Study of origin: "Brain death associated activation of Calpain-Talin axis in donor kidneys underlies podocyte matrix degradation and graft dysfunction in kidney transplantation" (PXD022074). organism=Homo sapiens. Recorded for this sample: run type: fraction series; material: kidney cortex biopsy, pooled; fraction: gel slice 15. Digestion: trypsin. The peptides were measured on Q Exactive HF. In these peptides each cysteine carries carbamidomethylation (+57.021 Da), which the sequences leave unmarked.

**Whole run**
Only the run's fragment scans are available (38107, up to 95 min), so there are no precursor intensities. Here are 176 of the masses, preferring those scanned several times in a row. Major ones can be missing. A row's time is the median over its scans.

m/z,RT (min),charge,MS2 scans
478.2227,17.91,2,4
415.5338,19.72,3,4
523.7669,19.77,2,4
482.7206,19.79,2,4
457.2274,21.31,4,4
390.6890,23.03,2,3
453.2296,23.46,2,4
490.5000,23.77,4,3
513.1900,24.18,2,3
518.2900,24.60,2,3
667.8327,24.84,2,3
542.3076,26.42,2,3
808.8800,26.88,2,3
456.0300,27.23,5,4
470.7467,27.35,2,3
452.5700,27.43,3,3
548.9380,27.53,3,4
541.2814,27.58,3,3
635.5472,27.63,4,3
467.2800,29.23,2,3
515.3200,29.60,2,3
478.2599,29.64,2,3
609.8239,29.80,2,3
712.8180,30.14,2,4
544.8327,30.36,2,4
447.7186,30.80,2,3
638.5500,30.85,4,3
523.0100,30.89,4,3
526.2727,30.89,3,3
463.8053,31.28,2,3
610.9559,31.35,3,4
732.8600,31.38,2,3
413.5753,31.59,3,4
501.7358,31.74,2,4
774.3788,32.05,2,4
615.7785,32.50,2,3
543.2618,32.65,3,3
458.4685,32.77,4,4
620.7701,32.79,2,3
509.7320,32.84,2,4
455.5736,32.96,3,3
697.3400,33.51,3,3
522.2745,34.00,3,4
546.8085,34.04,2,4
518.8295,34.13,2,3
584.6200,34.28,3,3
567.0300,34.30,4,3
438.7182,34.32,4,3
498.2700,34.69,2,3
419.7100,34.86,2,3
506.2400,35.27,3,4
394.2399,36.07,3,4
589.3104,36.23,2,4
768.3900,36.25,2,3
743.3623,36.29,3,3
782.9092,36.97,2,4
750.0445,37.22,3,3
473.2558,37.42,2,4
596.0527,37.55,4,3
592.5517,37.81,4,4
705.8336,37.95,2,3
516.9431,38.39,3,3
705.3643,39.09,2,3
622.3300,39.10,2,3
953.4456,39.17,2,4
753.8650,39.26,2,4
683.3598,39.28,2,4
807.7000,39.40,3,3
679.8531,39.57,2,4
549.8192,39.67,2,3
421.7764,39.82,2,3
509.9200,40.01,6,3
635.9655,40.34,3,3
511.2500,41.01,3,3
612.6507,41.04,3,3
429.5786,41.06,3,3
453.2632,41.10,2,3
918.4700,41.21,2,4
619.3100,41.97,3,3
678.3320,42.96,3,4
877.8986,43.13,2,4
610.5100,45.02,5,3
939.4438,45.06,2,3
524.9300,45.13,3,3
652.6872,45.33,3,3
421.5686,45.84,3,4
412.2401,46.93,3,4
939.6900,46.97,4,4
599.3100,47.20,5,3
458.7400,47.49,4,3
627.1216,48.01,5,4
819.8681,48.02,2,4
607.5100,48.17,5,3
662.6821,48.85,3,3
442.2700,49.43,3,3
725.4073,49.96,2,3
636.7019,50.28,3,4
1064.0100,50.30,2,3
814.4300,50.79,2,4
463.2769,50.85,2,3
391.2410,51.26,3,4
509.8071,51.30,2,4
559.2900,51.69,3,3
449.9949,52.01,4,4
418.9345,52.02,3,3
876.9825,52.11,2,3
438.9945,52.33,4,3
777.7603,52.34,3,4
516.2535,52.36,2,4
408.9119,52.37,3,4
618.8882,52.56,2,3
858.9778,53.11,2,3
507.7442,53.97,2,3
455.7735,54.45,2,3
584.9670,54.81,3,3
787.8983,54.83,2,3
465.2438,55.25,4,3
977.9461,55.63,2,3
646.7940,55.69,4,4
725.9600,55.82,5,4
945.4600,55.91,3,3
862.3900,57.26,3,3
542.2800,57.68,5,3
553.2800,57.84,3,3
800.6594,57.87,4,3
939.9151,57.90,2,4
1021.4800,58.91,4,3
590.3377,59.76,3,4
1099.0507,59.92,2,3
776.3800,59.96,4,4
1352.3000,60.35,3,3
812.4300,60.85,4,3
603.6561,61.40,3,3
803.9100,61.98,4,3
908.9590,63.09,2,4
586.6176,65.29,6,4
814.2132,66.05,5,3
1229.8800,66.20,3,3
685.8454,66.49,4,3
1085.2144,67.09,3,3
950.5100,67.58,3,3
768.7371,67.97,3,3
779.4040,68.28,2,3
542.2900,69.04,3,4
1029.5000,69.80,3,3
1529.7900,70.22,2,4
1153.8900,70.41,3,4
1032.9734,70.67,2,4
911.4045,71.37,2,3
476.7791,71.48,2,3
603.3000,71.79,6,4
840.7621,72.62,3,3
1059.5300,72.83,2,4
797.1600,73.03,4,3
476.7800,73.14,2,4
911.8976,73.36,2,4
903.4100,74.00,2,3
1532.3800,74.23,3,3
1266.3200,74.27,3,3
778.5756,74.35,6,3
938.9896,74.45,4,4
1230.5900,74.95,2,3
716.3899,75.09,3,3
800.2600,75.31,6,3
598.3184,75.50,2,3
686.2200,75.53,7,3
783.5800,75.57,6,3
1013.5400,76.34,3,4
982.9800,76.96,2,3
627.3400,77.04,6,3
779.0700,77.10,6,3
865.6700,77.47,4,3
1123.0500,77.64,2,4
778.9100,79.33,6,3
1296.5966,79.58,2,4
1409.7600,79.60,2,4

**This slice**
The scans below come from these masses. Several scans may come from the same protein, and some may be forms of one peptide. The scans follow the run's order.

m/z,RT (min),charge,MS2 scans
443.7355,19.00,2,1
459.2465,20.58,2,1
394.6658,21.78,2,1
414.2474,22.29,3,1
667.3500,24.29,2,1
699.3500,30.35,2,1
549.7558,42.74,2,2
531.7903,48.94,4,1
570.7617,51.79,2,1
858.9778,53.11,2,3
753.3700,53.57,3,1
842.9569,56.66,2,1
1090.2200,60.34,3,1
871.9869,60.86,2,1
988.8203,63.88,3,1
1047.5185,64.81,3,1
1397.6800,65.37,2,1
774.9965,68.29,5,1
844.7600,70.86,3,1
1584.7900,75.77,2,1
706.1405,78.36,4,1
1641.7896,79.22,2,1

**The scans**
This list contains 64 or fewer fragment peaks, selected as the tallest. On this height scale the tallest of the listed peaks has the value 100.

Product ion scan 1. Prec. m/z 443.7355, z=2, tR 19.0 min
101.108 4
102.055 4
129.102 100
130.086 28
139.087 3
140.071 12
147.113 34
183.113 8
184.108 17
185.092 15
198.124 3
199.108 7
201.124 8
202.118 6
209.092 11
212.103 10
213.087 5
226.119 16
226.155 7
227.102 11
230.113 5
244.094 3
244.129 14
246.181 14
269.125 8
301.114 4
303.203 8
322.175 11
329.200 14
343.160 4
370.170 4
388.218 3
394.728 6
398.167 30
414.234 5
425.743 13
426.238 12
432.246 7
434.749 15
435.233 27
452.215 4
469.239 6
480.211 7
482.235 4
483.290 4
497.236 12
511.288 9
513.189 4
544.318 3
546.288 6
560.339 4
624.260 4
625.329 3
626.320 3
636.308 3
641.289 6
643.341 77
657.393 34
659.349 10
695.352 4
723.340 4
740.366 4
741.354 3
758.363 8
Possible identities:
- KDPGNEVK: very strong, 99%
Peaks accounted for:
101.108 4 a1
102.055 4 E immonium
129.102 100 y1-H2O
130.086 28 y1-NH3
139.087 3 ?
140.071 12 ?
147.113 34 y1
183.113 8 ?
184.108 17 ?
185.092 15 ?
198.124 3 ?
199.108 7 ?
201.124 8 ?
202.118 6 ?
209.092 11 ?
212.103 10 ?
213.087 5 ?
226.119 16 b2-H2O
226.155 7 ?
227.102 11 b2-NH3
230.113 5 ?
244.094 3 ?
244.129 14 b2
246.181 14 y2
269.125 8 PGN internal
301.114 4 GNE internal
303.203 8 ?
322.175 11 y6(2+)
329.200 14 ?
343.160 4 NEV internal
370.170 4 ?
388.218 3 ?
394.728 6 ?
398.167 30 PGNE internal
414.234 5 ?
425.743 13 ?
426.238 12 ?
432.246 7 ?
434.749 15 ?
435.233 27 ?
452.215 4 ?
469.239 6 ?
480.211 7 ?
482.235 4 ?
483.290 4 ?
497.236 12 PGNEV internal
511.288 9 ?
513.189 4 ?
544.318 3 ?
546.288 6 y5
560.339 4 ?
624.260 4 b6-NH3
625.329 3 y6-H2O
626.320 3 y6-NH3
636.308 3 ?
641.289 6 b6
643.341 77 y6
657.393 34 ?
659.349 10 ?
695.352 4 ?
723.340 4 ?
740.366 4 ?
741.354 3 ?
758.363 8 y7

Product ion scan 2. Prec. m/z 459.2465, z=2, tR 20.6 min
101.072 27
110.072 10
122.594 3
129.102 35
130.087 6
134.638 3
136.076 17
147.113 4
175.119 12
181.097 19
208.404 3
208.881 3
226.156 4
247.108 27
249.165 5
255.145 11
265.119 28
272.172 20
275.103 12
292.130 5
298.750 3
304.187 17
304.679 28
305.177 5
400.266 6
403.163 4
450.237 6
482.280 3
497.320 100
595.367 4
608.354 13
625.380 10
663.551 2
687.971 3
Possible identities:
- EYQPKPR: very strong, 99%
Peaks accounted for:
101.072 27 Q immonium
110.072 10 ?
122.594 3 ?
129.102 35 ?
130.087 6 ?
134.638 3 ?
136.076 17 Y immonium
147.113 4 ?
175.119 12 y1
181.097 19 ?
208.404 3 ?
208.881 3 ?
226.156 4 PK internal
247.108 27 ?
249.165 5 y4(2+)
255.145 11 y2-NH3
265.119 28 a2
272.172 20 y2
275.103 12 b2-H2O
292.130 5 YQ internal
298.750 3 ?
304.187 17 ?
304.679 28 y5-NH3(2+)
305.177 5 ?
400.266 6 y3
403.163 4 b3-H2O
450.237 6 precursor-H2O(2+)
482.280 3 ?
497.320 100 y4
595.367 4 ?
608.354 13 y5-NH3
625.380 10 y5
663.551 2 ?
687.971 3 ?

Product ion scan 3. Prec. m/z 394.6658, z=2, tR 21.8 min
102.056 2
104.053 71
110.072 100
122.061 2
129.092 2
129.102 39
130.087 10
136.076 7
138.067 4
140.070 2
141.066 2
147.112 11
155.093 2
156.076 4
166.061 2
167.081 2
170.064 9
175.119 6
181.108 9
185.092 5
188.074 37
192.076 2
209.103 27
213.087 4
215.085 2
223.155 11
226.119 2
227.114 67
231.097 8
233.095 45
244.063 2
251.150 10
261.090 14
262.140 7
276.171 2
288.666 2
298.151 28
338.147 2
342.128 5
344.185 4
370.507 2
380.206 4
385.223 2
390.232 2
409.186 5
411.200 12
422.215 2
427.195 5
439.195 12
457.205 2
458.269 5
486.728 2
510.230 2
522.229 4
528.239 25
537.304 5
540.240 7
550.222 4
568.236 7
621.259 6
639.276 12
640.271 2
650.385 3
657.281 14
Possible identities:
- METEAHA: very strong, 99%
Peaks accounted for:
102.056 2 E immonium
104.053 71 M immonium
110.072 100 H immonium
122.061 2 ?
129.092 2 ?
129.102 39 ?
130.087 10 ?
136.076 7 ?
138.067 4 ?
140.070 2 ?
141.066 2 ?
147.112 11 ?
155.093 2 ?
156.076 4 ?
166.061 2 ?
167.081 2 ?
170.064 9 ?
175.119 6 ?
181.108 9 ?
185.092 5 ?
188.074 37 ?
192.076 2 ?
209.103 27 y2-H2O
213.087 4 ET-H2O internal
215.085 2 ?
223.155 11 ?
226.119 2 ?
227.114 67 y2
231.097 8 ET internal
233.095 45 a2
244.063 2 ?
251.150 10 ?
261.090 14 b2
262.140 7 ?
276.171 2 ?
288.666 2 ?
298.151 28 y3
338.147 2 EAH internal
342.128 5 ?
344.185 4 ?
370.507 2 ?
380.206 4 ?
385.223 2 ?
390.232 2 ?
409.186 5 y4-H2O
411.200 12 ?
422.215 2 ?
427.195 5 y4
439.195 12 TEAH internal
457.205 2 ?
458.269 5 ?
486.728 2 ?
510.230 2 y5-H2O
522.229 4 ?
528.239 25 y5
537.304 5 ?
540.240 7 ?
550.222 4 ?
568.236 7 ?
621.259 6 ?
639.276 12 y6-H2O
640.271 2 ?
650.385 3 ?
657.281 14 y6

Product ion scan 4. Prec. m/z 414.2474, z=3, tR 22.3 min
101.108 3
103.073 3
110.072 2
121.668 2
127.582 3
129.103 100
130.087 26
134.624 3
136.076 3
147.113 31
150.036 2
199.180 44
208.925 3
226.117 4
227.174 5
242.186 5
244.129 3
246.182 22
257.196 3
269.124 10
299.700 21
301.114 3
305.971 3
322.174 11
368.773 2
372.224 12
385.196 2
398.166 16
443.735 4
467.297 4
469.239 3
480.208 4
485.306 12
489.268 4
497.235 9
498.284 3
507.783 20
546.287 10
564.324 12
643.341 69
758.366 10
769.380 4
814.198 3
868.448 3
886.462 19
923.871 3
Compared with scan 1, the neutral mass is about 354.26 Da heavier. Shared peaks include that scan's y1, y2, y5, y6, y6(2+) and y7.
Possible identities:
- LLKKDPGNEVK: very strong, 99%
Peaks accounted for:
101.108 3 K immonium
103.073 3 ?
110.072 2 ?
121.668 2 ?
127.582 3 ?
129.103 100 y1-H2O
130.087 26 y1-NH3
134.624 3 ?
136.076 3 ?
147.113 31 y1
150.036 2 ?
199.180 44 a2
208.925 3 ?
226.117 4 ?
227.174 5 b2
242.186 5 b4(2+)
244.129 3 KD internal
246.182 22 y2
257.196 3 KK internal
269.124 10 PGN internal
299.700 21 b5(2+)
301.114 3 GNE internal
305.971 3 ?
322.174 11 y6(2+)
368.773 2 ?
372.224 12 KKD internal
385.196 2 ?
398.166 16 PGNE internal
443.735 4 y8(2+)
467.297 4 ?
469.239 3 ?
480.208 4 ?
485.306 12 LKKD internal
489.268 4 y4
497.235 9 PGNEV internal
498.284 3 b9(2+)
507.783 20 y9(2+)
546.287 10 y5
564.324 12 y10(2+)
643.341 69 y6
758.366 10 y7
769.380 4 ?
814.198 3 ?
868.448 3 y8-H2O
886.462 19 y8
923.871 3 ?

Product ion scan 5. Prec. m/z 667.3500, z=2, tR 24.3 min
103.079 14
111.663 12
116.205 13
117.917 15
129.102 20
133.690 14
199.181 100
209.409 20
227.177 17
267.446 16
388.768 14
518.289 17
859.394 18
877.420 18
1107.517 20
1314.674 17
Possible identities:
- LLETTEEDKQK: strong, 90%
Peaks accounted for:
103.079 14 ?
111.663 12 ?
116.205 13 ?
117.917 15 ?
129.102 20 y1-H2O
133.690 14 ?
199.181 100 a2
209.409 20 ?
227.177 17 b2
267.446 16 ?
388.768 14 ?
518.289 17 y4
859.394 18 ?
877.420 18 y7
1107.517 20 y9
1314.674 17 ?

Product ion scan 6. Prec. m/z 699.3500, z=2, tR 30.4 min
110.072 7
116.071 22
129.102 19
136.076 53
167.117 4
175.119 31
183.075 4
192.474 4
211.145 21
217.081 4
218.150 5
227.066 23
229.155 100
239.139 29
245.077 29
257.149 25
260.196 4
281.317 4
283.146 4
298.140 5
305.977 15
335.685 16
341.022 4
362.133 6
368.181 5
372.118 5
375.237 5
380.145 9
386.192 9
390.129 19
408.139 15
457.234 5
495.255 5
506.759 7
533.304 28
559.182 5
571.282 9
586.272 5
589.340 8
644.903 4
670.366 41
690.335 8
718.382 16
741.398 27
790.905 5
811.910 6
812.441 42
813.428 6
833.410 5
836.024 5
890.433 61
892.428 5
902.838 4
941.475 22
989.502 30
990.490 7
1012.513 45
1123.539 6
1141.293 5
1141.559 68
Possible identities:
- (+42.01)-TIEAEAAHGTVTR: weak, 60%
Peaks accounted for:
110.072 7 H immonium
116.071 22 a1
129.102 19 ?
136.076 53 ?
167.117 4 ?
175.119 31 y1
183.075 4 ?
192.474 4 ?
211.145 21 ?
217.081 4 ?
218.150 5 ?
227.066 23 ?
229.155 100 a2
239.139 29 b2-H2O
245.077 29 ?
257.149 25 b2
260.196 4 ?
281.317 4 ?
283.146 4 ?
298.140 5 ?
305.977 15 ?
335.685 16 y6(2+)
341.022 4 ?
362.133 6 ?
368.181 5 b3-H2O
372.118 5 ?
375.237 5 y3
380.145 9 ?
386.192 9 b3
390.129 19 ?
408.139 15 ?
457.234 5 b4
495.255 5 ?
506.759 7 y10(2+)
533.304 28 y5
559.182 5 ?
571.282 9 y11(2+)
586.272 5 b5
589.340 8 ?
644.903 4 ?
670.366 41 y6
690.335 8 ?
718.382 16 ?
741.398 27 y7
790.905 5 ?
811.910 6 ?
812.441 42 y8
813.428 6 ?
833.410 5 ?
836.024 5 ?
890.433 61 ?
892.428 5 ?
902.838 4 ?
941.475 22 y9
989.502 30 ?
990.490 7 ?
1012.513 45 y10
1123.539 6 y11-H2O
1141.293 5 ?
1141.559 68 y11

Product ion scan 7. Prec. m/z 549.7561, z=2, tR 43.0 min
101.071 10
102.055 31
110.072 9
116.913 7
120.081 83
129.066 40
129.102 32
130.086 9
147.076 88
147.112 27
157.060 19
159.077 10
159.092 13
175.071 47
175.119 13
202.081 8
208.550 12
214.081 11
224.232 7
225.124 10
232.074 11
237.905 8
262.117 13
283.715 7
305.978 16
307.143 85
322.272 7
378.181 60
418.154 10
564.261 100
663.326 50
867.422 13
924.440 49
Possible identities:
- SSGGFVWACK: very strong, 99%
Peaks accounted for:
101.071 10 ?
102.055 31 ?
110.072 9 ?
116.913 7 ?
120.081 83 F immonium
129.066 40 ?
129.102 32 y1-H2O
130.086 9 y1-NH3
147.076 88 a2
147.112 27 y1
157.060 19 b2-H2O
159.077 10 ?
159.092 13 W immonium
175.071 47 b2
175.119 13 ?
202.081 8 SGG internal
208.550 12 ?
214.081 11 b3-H2O
224.232 7 ?
225.124 10 ?
232.074 11 AC internal
237.905 8 ?
262.117 13 GGF internal
283.715 7 ?
305.978 16 ?
307.143 85 y2
322.272 7 ?
378.181 60 y3
418.154 10 WAC internal
564.261 100 y4
663.326 50 y5
867.422 13 y7
924.440 49 y8

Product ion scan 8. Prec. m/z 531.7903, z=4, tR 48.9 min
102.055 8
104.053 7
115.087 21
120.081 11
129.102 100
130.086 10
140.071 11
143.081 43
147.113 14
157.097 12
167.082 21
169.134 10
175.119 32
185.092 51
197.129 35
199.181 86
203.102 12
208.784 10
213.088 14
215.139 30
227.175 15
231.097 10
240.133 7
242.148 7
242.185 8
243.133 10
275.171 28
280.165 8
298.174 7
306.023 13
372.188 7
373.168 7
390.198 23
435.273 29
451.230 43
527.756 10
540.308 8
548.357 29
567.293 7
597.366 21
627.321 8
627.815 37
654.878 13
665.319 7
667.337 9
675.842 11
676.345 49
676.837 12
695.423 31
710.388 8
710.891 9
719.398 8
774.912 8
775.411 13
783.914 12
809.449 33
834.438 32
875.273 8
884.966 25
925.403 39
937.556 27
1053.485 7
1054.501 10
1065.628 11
Possible identities:
- LLETTEEDKQKNFLFLR: very strong, 99%
Peaks accounted for:
102.055 8 E immonium
104.053 7 ?
115.087 21 ?
120.081 11 F immonium
129.102 100 ?
130.086 10 ?
140.071 11 ?
143.081 43 ?
147.113 14 ?
157.097 12 ?
167.082 21 ?
169.134 10 ?
175.119 32 y1
185.092 51 ?
197.129 35 ?
199.181 86 a2
203.102 12 ?
208.784 10 ?
213.088 14 ?
215.139 30 ?
227.175 15 b2
231.097 10 ?
240.133 7 ?
242.148 7 ?
242.185 8 ?
243.133 10 ?
275.171 28 ?
280.165 8 ?
298.174 7 ?
306.023 13 ?
372.188 7 DKQ internal
373.168 7 ?
390.198 23 ?
435.273 29 y3
451.230 43 ?
527.756 10 ?
540.308 8 b5-H2O
548.357 29 y4
567.293 7 ?
597.366 21 y9(2+)
627.321 8 ?
627.815 37 ?
654.878 13 y10(2+)
665.319 7 ?
667.337 9 ?
675.842 11 ?
676.345 49 ?
676.837 12 ?
695.423 31 y5
710.388 8 y11-H2O(2+)
710.891 9 y11-NH3(2+)
719.398 8 y11(2+)
774.912 8 y12-H2O(2+)
775.411 13 y12-NH3(2+)
783.914 12 y12(2+)
809.449 33 ?
834.438 32 y13(2+)
875.273 8 ?
884.966 25 y14(2+)
925.403 39 ?
937.556 27 y7
1053.485 7 ?
1054.501 10 ?
1065.628 11 y8

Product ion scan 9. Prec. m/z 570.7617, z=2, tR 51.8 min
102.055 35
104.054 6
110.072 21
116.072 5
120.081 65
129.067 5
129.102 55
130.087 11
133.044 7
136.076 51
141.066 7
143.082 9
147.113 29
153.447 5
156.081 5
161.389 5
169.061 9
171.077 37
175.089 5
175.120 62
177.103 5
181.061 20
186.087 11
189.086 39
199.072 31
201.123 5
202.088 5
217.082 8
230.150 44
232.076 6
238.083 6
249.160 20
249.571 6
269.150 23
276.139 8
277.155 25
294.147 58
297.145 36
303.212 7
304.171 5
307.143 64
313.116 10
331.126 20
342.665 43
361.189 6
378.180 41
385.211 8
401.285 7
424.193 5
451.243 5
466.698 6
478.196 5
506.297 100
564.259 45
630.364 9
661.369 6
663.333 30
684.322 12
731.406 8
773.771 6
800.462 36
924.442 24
Against scan 7, the neutral mass is about 42.01 Da heavier. Shared peaks include that scan's y1, y2, y3, y4, y5 and y8. Moved by the same mass: scan 7's b2 to 217.082.
Possible identities:
- (+42.01)-SSGGFVWACK: strong, 85%
Peaks accounted for:
102.055 35 a1
104.054 6 ?
110.072 21 ?
116.072 5 ?
120.081 65 F immonium
129.067 5 ?
129.102 55 y1-H2O
130.087 11 y1-NH3
133.044 7 C(cam) immonium
136.076 51 ?
141.066 7 ?
143.082 9 ?
147.113 29 y1
153.447 5 ?
156.081 5 ?
161.389 5 ?
169.061 9 ?
171.077 37 ?
175.089 5 ?
175.120 62 ?
177.103 5 ?
181.061 20 ?
186.087 11 ?
189.086 39 a2
199.072 31 b2-H2O
201.123 5 ?
202.088 5 ?
217.082 8 b2
230.150 44 ?
232.076 6 ?
238.083 6 ?
249.160 20 ?
249.571 6 ?
269.150 23 ?
276.139 8 ?
277.155 25 ?
294.147 58 ?
297.145 36 ?
303.212 7 ?
304.171 5 ?
307.143 64 y2
313.116 10 b4-H2O
331.126 20 b4
342.665 43 ?
361.189 6 GGFV internal
378.180 41 y3
385.211 8 ?
401.285 7 ?
424.193 5 ?
451.243 5 ?
466.698 6 ?
478.196 5 b5
506.297 100 ?
564.259 45 y4
630.364 9 ?
661.369 6 ?
663.333 30 y5
684.322 12 ?
731.406 8 ?
773.771 6 ?
800.462 36 ?
924.442 24 y8

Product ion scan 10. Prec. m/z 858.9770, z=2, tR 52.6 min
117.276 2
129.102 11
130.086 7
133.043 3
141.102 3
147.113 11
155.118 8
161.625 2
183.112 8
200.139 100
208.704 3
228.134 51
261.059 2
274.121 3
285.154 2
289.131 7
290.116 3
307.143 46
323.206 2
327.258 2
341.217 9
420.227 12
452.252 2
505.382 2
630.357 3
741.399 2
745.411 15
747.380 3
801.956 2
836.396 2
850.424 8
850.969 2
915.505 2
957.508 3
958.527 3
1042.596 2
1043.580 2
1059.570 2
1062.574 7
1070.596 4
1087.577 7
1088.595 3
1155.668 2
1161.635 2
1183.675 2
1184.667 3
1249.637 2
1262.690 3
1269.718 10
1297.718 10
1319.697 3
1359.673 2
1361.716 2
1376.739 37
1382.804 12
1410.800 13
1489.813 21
Possible identities:
- NILGGTVFREPIICK: very strong, 99%
Peaks accounted for:
117.276 2 ?
129.102 11 y1-H2O
130.086 7 y1-NH3
133.043 3 C(cam) immonium
141.102 3 ?
147.113 11 y1
155.118 8 ?
161.625 2 ?
183.112 8 ?
200.139 100 a2
208.704 3 ?
228.134 51 b2
261.059 2 ?
274.121 3 IC internal
285.154 2 ?
289.131 7 y2-H2O
290.116 3 y2-NH3
307.143 46 y2
323.206 2 b3-H2O
327.258 2 ?
341.217 9 b3
420.227 12 y3
452.252 2 ?
505.382 2 ?
630.357 3 y5
741.399 2 y6-H2O
745.411 15 y13(2+)
747.380 3 ?
801.956 2 y14(2+)
836.396 2 ?
850.424 8 ?
850.969 2 ?
915.505 2 y7
957.508 3 ?
958.527 3 ?
1042.596 2 ?
1043.580 2 ?
1059.570 2 ?
1062.574 7 y8
1070.596 4 ?
1087.577 7 b10
1088.595 3 ?
1155.668 2 ?
1161.635 2 y9
1183.675 2 ?
1184.667 3 ?
1249.637 2 ?
1262.690 3 y10
1269.718 10 ?
1297.718 10 b12
1319.697 3 y11
1359.673 2 ?
1361.716 2 ?
1376.739 37 y12
1382.804 12 a13
1410.800 13 b13
1489.813 21 y13

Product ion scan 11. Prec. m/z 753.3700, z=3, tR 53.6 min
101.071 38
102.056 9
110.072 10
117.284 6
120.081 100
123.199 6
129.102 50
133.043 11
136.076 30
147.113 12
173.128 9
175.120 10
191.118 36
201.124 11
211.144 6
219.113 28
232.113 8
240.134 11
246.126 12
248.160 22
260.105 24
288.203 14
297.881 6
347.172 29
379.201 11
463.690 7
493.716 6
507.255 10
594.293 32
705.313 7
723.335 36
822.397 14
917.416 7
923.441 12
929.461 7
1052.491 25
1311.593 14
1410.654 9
Possible identities:
- FAQMLEKVCVETVESGAMTK: very strong, 99%
Peaks accounted for:
101.071 38 Q immonium
102.056 9 E immonium
110.072 10 ?
117.284 6 ?
120.081 100 F immonium
123.199 6 ?
129.102 50 y1-H2O
133.043 11 C(cam) immonium
136.076 30 ?
147.113 12 y1
173.128 9 TV-CO internal
175.120 10 ?
191.118 36 a2
201.124 11 TV internal
211.144 6 ?
219.113 28 b2
232.113 8 QM-CO internal
240.134 11 ?
246.126 12 ?
248.160 22 y2
260.105 24 QM internal
288.203 14 ?
297.881 6 ?
347.172 29 b3
379.201 11 y3
463.690 7 ?
493.716 6 ?
507.255 10 y5
594.293 32 y6
705.313 7 ?
723.335 36 y7
822.397 14 y8
917.416 7 ?
923.441 12 y9
929.461 7 ?
1052.491 25 y10
1311.593 14 y12
1410.654 9 y13

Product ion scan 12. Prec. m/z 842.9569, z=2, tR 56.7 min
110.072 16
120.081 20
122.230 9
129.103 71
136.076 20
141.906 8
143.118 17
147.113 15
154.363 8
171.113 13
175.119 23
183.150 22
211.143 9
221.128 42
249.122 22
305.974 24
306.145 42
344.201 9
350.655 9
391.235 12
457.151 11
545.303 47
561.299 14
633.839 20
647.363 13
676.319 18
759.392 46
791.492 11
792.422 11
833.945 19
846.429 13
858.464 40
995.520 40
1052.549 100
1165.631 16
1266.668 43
Possible identities:
- TFGLTLGHVVDEIQR: very strong, 99%
Peaks accounted for:
110.072 16 H immonium
120.081 20 F immonium
122.230 9 ?
129.103 71 ?
136.076 20 ?
141.906 8 ?
143.118 17 GL-CO internal
147.113 15 ?
154.363 8 ?
171.113 13 GL internal
175.119 23 y1
183.150 22 ?
211.143 9 ?
221.128 42 a2
249.122 22 b2
305.974 24 ?
306.145 42 b3
344.201 9 ?
350.655 9 ?
391.235 12 ?
457.151 11 ?
545.303 47 y4
561.299 14 ?
633.839 20 y11(2+)
647.363 13 ?
676.319 18 ?
759.392 46 y6
791.492 11 ?
792.422 11 y14(2+)
833.945 19 precursor-H2O(2+)
846.429 13 ?
858.464 40 y7
995.520 40 y8
1052.549 100 y9
1165.631 16 y10
1266.668 43 y11

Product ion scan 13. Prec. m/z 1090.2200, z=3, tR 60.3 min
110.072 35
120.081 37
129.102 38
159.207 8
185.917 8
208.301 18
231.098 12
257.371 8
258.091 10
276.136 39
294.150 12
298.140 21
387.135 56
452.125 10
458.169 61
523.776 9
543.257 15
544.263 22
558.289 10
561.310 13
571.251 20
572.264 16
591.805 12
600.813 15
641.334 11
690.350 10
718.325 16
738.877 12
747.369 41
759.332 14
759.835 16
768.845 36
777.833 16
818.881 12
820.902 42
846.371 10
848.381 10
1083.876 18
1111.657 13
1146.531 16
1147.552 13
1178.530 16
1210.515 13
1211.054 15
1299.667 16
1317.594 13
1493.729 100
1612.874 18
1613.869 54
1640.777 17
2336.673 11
Possible identities:
- KLTAGEACAQGLVTEVFPDSTFQKEVWTR: strong, 90%
Peaks accounted for:
110.072 35 ?
120.081 37 F immonium
129.102 38 ?
159.207 8 ?
185.917 8 ?
208.301 18 ?
231.098 12 ?
257.371 8 ?
258.091 10 ?
276.136 39 ?
294.150 12 ?
298.140 21 ?
387.135 56 ?
452.125 10 ?
458.169 61 ?
523.776 9 ?
543.257 15 ?
544.263 22 b11(2+)
558.289 10 ?
561.310 13 y4
571.251 20 ?
572.264 16 ?
591.805 12 b12-H2O(2+)
600.813 15 b12(2+)
641.334 11 y10(2+)
690.350 10 y5
718.325 16 ?
738.877 12 ?
747.369 41 y12(2+)
759.332 14 ?
759.835 16 ?
768.845 36 ?
777.833 16 ?
818.881 12 ?
820.902 42 y13(2+)
846.371 10 ?
848.381 10 ?
1083.876 18 ?
1111.657 13 ?
1146.531 16 ?
1147.552 13 ?
1178.530 16 ?
1210.515 13 ?
1211.054 15 ?
1299.667 16 b13
1317.594 13 ?
1493.729 100 y12
1612.874 18 ?
1613.869 54 ?
1640.777 17 y13
2336.673 11 ?

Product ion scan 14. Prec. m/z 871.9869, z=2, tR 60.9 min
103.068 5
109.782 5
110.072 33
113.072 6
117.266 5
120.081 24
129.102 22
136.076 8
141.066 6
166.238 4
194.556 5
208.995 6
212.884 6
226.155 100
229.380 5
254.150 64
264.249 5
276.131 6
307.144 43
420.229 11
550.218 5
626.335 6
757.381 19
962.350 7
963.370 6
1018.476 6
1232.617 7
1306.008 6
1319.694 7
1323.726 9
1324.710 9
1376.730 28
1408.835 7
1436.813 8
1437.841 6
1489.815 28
Possible identities:
- (+26.02)-NILGGTVFREPIICK: very weak, 35%
Peaks accounted for:
103.068 5 ?
109.782 5 ?
110.072 33 ?
113.072 6 a1
117.266 5 ?
120.081 24 F immonium
129.102 22 y1-H2O
136.076 8 ?
141.066 6 b1
166.238 4 ?
194.556 5 ?
208.995 6 ?
212.884 6 ?
226.155 100 a2
229.380 5 ?
254.150 64 b2
264.249 5 ?
276.131 6 ?
307.144 43 y2
420.229 11 y3
550.218 5 ?
626.335 6 ?
757.381 19 ?
962.350 7 ?
963.370 6 ?
1018.476 6 ?
1232.617 7 ?
1306.008 6 ?
1319.694 7 y11
1323.726 9 b12
1324.710 9 ?
1376.730 28 y12
1408.835 7 a13
1436.813 8 b13
1437.841 6 ?
1489.815 28 y13

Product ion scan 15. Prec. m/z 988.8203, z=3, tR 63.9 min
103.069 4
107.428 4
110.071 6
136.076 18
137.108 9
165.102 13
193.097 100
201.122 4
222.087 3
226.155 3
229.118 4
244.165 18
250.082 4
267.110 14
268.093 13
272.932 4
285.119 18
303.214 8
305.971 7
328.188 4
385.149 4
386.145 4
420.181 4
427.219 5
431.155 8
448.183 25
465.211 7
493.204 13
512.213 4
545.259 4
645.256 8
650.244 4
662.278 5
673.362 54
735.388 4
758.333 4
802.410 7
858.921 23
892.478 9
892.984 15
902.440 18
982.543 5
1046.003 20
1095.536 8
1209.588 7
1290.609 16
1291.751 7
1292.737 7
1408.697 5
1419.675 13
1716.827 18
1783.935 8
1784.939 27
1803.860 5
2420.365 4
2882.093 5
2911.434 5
Possible identities:
- (+42.01)-QNYVDLVSSLSPSLESSSQVEPGTDRK: moderate, 70%
Peaks accounted for:
103.069 4 ?
107.428 4 ?
110.071 6 ?
136.076 18 Y immonium
137.108 9 ?
165.102 13 ?
193.097 100 ?
201.122 4 SL internal
222.087 3 ?
226.155 3 ?
229.118 4 DL internal
244.165 18 ?
250.082 4 ?
267.110 14 b2-H2O
268.093 13 b2-NH3
272.932 4 ?
285.119 18 b2
303.214 8 y2
305.971 7 ?
328.188 4 VDL internal
385.149 4 ?
386.145 4 ?
420.181 4 a3
427.219 5 PSLE internal
431.155 8 b3-NH3
448.183 25 b3
465.211 7 ?
493.204 13 ?
512.213 4 ?
545.259 4 ?
645.256 8 b5-NH3
650.244 4 ?
662.278 5 b5
673.362 54 y6
735.388 4 ?
758.333 4 b6-NH3
802.410 7 y7
858.921 23 y16(2+)
892.478 9 ?
892.984 15 ?
902.440 18 y17(2+)
982.543 5 ?
1046.003 20 y20(2+)
1095.536 8 y21(2+)
1209.588 7 y23(2+)
1290.609 16 y12
1291.751 7 ?
1292.737 7 ?
1408.697 5 ?
1419.675 13 y13
1716.827 18 y16
1783.935 8 ?
1784.939 27 ?
1803.860 5 y17
2420.365 4 ?
2882.093 5 ?
2911.434 5 ?

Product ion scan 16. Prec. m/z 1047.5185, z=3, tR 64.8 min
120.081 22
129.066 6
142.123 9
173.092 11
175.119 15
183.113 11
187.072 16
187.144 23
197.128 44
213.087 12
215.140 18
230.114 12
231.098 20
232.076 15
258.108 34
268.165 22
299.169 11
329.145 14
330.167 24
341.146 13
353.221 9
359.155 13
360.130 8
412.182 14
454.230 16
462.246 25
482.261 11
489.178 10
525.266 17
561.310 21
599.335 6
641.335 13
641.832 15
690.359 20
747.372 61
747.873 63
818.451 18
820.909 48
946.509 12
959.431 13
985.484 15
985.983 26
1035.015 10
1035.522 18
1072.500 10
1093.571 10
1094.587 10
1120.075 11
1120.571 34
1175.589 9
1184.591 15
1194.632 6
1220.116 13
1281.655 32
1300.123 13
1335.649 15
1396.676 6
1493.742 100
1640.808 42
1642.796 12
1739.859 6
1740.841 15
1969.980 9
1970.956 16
Against scan 13, the neutral mass is about 128.10 Da lighter. The peaks in common include scan 13's y4, y5, y10(2+), y12, y12(2+), y13 and y13(2+).
Possible identities:
- LTAGEACAQGLVTEVFPDSTFQKEVWTR: very strong, 99%
Peaks accounted for:
120.081 22 F immonium
129.066 6 AG internal
142.123 9 ?
173.092 11 TA internal
175.119 15 y1
183.113 11 ?
187.072 16 GE internal
187.144 23 a2
197.128 44 b2-H2O
213.087 12 PD internal
215.140 18 b2
230.114 12 TAG internal
231.098 20 TE internal
232.076 15 AC internal
258.108 34 AGE internal
268.165 22 b3-H2O
299.169 11 QGL internal
329.145 14 AGEA internal
330.167 24 VTE internal
341.146 13 ?
353.221 9 ?
359.155 13 TAGE internal
360.130 8 CAQ internal
412.182 14 ?
454.230 16 b5-H2O
462.246 25 y3
482.261 11 ?
489.178 10 ?
525.266 17 b6-H2O
561.310 21 y4
599.335 6 ?
641.335 13 y10(2+)
641.832 15 y10(2+) M+1
690.359 20 y5
747.372 61 y12(2+)
747.873 63 y12(2+) M+1
818.451 18 y6
820.909 48 y13(2+)
946.509 12 y7
959.431 13 b10
985.484 15 y16(2+)
985.983 26 y16(2+) M+1
1035.015 10 y17(2+)
1035.522 18 y17(2+) M+1
1072.500 10 b11
1093.571 10 y8
1094.587 10 ?
1120.075 11 y19(2+)
1120.571 34 ?
1175.589 9 y20-NH3(2+)
1184.591 15 ?
1194.632 6 y9
1220.116 13 ?
1281.655 32 y10
1300.123 13 ?
1335.649 15 ?
1396.676 6 y11
1493.742 100 y12
1640.808 42 y13
1642.796 12 ?
1739.859 6 y14
1740.841 15 ?
1969.980 9 y16
1970.956 16 ?

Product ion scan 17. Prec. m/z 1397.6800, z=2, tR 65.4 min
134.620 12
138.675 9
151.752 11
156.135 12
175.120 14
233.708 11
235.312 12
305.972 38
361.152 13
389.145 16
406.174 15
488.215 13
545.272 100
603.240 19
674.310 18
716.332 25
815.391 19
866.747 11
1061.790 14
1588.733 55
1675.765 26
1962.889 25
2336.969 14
Possible identities:
- QNYVDLVSSLSPSLESSSQVEPGTDR: strong, 90%
Peaks accounted for:
134.620 12 ?
138.675 9 ?
151.752 11 ?
156.135 12 ?
175.120 14 y1
233.708 11 ?
235.312 12 ?
305.972 38 ?
361.152 13 ?
389.145 16 b3-NH3
406.174 15 b3
488.215 13 b4-NH3
545.272 100 y5
603.240 19 b5-NH3
674.310 18 y6
716.332 25 b6-NH3
815.391 19 b7-NH3
866.747 11 ?
1061.790 14 ?
1588.733 55 y15
1675.765 26 y16
1962.889 25 y19
2336.969 14 ?

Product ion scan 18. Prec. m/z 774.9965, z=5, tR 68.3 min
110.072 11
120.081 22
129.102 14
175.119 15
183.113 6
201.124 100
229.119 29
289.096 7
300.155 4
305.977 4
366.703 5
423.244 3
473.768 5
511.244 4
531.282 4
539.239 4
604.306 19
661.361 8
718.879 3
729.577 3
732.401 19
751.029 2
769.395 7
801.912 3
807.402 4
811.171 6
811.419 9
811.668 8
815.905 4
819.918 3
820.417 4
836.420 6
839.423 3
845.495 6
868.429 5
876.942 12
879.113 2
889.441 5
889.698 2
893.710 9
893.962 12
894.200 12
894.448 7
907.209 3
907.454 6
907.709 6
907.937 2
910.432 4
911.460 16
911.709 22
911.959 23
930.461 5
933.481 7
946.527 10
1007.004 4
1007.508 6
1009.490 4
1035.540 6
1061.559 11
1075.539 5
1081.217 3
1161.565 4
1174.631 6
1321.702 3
Possible identities:
- DLAGCIHGLSNVKLNEHFLNTTDFLDTIKSNLDR: very strong, 99%
Peaks accounted for:
110.072 11 H immonium
120.081 22 F immonium
129.102 14 ?
175.119 15 y1
183.113 6 ?
201.124 100 a2
229.119 29 b2
289.096 7 AGC internal
300.155 4 b3
305.977 4 ?
366.703 5 y6(2+)
423.244 3 y7(2+)
473.768 5 y8(2+)
511.244 4 ?
531.282 4 y9(2+)
539.239 4 ?
604.306 19 y5
661.361 8 y11(2+)
718.879 3 y12(2+)
729.577 3 ?
732.401 19 y6
751.029 2 ?
769.395 7 y13(2+)
801.912 3 ?
807.402 4 ?
811.171 6 ?
811.419 9 y14-NH3(2+)
811.668 8 ?
815.905 4 ?
819.918 3 y14(2+)
820.417 4 y14(2+) M+1
836.420 6 ?
839.423 3 ?
845.495 6 y7
868.429 5 y15-NH3(2+)
876.942 12 y15(2+)
879.113 2 ?
889.441 5 ?
889.698 2 ?
893.710 9 ?
893.962 12 ?
894.200 12 ?
894.448 7 ?
907.209 3 ?
907.454 6 ?
907.709 6 ?
907.937 2 ?
910.432 4 ?
911.460 16 ?
911.709 22 ?
911.959 23 ?
930.461 5 ?
933.481 7 y16(2+)
946.527 10 y8
1007.004 4 y17(2+)
1007.508 6 y17(2+) M+1
1009.490 4 b27(3+)
1035.540 6 y27(3+)
1061.559 11 y9
1075.539 5 y18(2+)
1081.217 3 y28(3+)
1161.565 4 ?
1174.631 6 y10
1321.702 3 y11

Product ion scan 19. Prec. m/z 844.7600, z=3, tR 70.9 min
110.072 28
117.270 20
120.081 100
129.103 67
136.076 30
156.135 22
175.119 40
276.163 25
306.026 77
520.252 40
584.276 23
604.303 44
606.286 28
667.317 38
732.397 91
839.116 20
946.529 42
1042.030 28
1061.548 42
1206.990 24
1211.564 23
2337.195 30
Possible identities:
- (+26.02)-LNEHFLNTTDFLDTIKSNLDR: very weak, 35%
Peaks accounted for:
110.072 28 H immonium
117.270 20 ?
120.081 100 F immonium
129.103 67 ?
136.076 30 ?
156.135 22 ?
175.119 40 y1
276.163 25 ?
306.026 77 ?
520.252 40 b4
584.276 23 ?
604.303 44 y5
606.286 28 b10(2+)
667.317 38 b5
732.397 91 y6
839.116 20 ?
946.529 42 y8
1042.030 28 ?
1061.548 42 y9
1206.990 24 ?
1211.564 23 b10
2337.195 30 ?

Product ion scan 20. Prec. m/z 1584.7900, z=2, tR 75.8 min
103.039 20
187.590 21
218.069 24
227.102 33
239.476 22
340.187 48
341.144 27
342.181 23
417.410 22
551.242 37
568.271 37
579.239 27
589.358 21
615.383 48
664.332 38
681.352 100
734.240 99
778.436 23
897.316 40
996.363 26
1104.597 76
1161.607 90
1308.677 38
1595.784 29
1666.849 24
Possible identities:
- INNPELLGQYMIDAGTEFGPGTAYGNALIK via the M+1 peak: strong, 85%
- INNPELLGQ(+0.98)YMIDAGTEFGPGTAYGNALIK: very weak, 5%
Fragments explained for the leading candidate:
103.039 20 ?
187.590 21 ?
218.069 24 ?
227.102 33 PE internal
239.476 22 ?
340.187 48 PEL internal
341.144 27 NPE internal
342.181 23 b3
417.410 22 ?
551.242 37 b5-NH3
568.271 37 b5
579.239 27 ?
589.358 21 ?
615.383 48 y6
664.332 38 b6-NH3
681.352 100 b6
734.240 99 ?
778.436 23 y7
897.316 40 ?
996.363 26 ?
1104.597 76 y11
1161.607 90 y12
1308.677 38 y13
1595.784 29 y16
1666.849 24 y17

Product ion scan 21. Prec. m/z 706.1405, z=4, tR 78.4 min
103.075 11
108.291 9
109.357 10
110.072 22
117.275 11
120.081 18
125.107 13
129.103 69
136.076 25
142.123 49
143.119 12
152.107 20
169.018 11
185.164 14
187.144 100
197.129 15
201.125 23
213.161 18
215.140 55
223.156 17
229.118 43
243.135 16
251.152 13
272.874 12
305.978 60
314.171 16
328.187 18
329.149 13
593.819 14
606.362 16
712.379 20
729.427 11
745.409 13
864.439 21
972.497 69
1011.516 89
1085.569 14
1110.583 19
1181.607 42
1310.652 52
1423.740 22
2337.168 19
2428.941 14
Possible identities:
- LTSSVKELGGVDLVIEAVFEEMSLKK: strong, 90%
Peaks accounted for:
103.075 11 ?
108.291 9 ?
109.357 10 ?
110.072 22 ?
117.275 11 ?
120.081 18 F immonium
125.107 13 ?
129.103 69 y1-H2O
136.076 25 ?
142.123 49 ?
143.119 12 ?
152.107 20 ?
169.018 11 ?
185.164 14 LV-CO internal
187.144 100 a2
197.129 15 b2-H2O
201.125 23 SL internal
213.161 18 LV internal
215.140 55 b2
223.156 17 ?
229.118 43 DL internal
243.135 16 EL internal
251.152 13 ?
272.874 12 ?
305.978 60 ?
314.171 16 IEA internal
328.187 18 VDL internal
329.149 13 ?
593.819 14 b12(2+)
606.362 16 y5
712.379 20 y12(2+)
729.427 11 ?
745.409 13 b7
864.439 21 y7
972.497 69 ?
1011.516 89 y8
1085.569 14 ?
1110.583 19 y9
1181.607 42 y10
1310.652 52 y11
1423.740 22 y12
2337.168 19 ?
2428.941 14 ?

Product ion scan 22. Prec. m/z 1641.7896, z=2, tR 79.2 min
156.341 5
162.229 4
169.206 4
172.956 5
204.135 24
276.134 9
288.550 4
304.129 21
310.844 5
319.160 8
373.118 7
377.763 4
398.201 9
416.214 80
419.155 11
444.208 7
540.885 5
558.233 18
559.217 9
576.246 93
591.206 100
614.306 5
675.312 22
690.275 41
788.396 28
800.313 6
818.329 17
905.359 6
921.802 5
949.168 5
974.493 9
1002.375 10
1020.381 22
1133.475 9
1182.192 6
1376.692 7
Possible identities:
- (+26.02)-NYDGDVQSDILAQGFGSLGLMTSVLVCPDGK: strong, 90%
Peaks accounted for:
156.341 5 ?
162.229 4 ?
169.206 4 ?
172.956 5 ?
204.135 24 y2
276.134 9 a2
288.550 4 ?
304.129 21 b2
310.844 5 ?
319.160 8 y3
373.118 7 CPD internal
377.763 4 ?
398.201 9 y4-H2O
416.214 80 y4
419.155 11 b3
444.208 7 QSDI internal
540.885 5 ?
558.233 18 y5-H2O
559.217 9 y5-NH3
576.246 93 y5
591.206 100 b5
614.306 5 ?
675.312 22 y6
690.275 41 b6
788.396 28 y7
800.313 6 b7-H2O
818.329 17 b7
905.359 6 b8
921.802 5 ?
949.168 5 ?
974.493 9 y9
1002.375 10 b9-H2O
1020.381 22 b9
1133.475 9 b10
1182.192 6 ?
1376.692 7 y13

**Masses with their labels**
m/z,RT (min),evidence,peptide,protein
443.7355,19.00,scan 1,KDPGNEVK,ECI2
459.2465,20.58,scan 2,EYQPKPR,SH3GL2
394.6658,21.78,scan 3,METEAHA,CA12
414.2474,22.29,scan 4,LLKKDPGNEVK,ECI2
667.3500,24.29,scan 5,LLETTEEDKQK,TRMT10C
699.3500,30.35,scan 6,(+42.01)-TIEAEAAHGTVTR (uncertain),"IDH2, if the peptide is right"
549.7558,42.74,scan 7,SSGGFVWACK,IDH2
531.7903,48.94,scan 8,LLETTEEDKQKNFLFLR,TRMT10C
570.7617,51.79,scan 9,(+42.01)-SSGGFVWACK,IDH2
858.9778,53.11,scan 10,NILGGTVFREPIICK,IDH2
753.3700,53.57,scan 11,FAQMLEKVCVETVESGAMTK,IDH2
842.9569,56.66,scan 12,TFGLTLGHVVDEIQR,EHHADH
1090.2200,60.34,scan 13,KLTAGEACAQGLVTEVFPDSTFQKEVWTR,ECI2
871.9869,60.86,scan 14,(+26.02)-NILGGTVFREPIICK (only a guess),"IDH2, if the peptide is right"
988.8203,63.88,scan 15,(+42.01)-QNYVDLVSSLSPSLESSSQVEPGTDRK (uncertain),"ECI2, if the peptide is right"
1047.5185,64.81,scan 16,LTAGEACAQGLVTEVFPDSTFQKEVWTR,ECI2
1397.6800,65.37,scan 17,QNYVDLVSSLSPSLESSSQVEPGTDR,ECI2
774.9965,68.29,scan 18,DLAGCIHGLSNVKLNEHFLNTTDFLDTIKSNLDR,IDH2
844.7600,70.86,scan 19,(+26.02)-LNEHFLNTTDFLDTIKSNLDR (only a guess),"IDH2, if the peptide is right"
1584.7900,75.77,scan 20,INNPELLGQYMIDAGTEFGPGTAYGNALIK via the M+1 peak,SH3GLB1
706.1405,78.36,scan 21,LTSSVKELGGVDLVIEAVFEEMSLKK,EHHADH
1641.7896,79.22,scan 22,(+26.02)-NYDGDVQSDILAQGFGSLGLMTSVLVCPDGK,IDH2

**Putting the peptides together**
- Scans 1, 4, 13, 16 and 17: 5 peptides of Enoyl-CoA delta isomerase 2 (ECI2, O75521). These scans cover residues 52-62, 109-134 and 305-333 of its 394 residues. Scan 15 may belong here too.
- Scans 5 and 8: 2 peptides of tRNA methyltransferase 10 homolog C (TRMT10C, Q7L0Y3). These scans cover residues 165-181 of its 403 residues.
- Scans 7, 9, 10, 11, 18 and 22: 5 peptides of Isocitrate dehydrogenase [NADP], mitochondrial (IDH2, P48735). These scans cover residues 141-155, 300-340 and 394-447 of its 452 residues. Scans 6, 14 and 19 may belong here too.
- Scans 12 and 21: 2 peptides of Peroxisomal bifunctional enzyme (EHHADH, Q08426). These scans cover residues 71-85 and 365-390 of its 723 residues.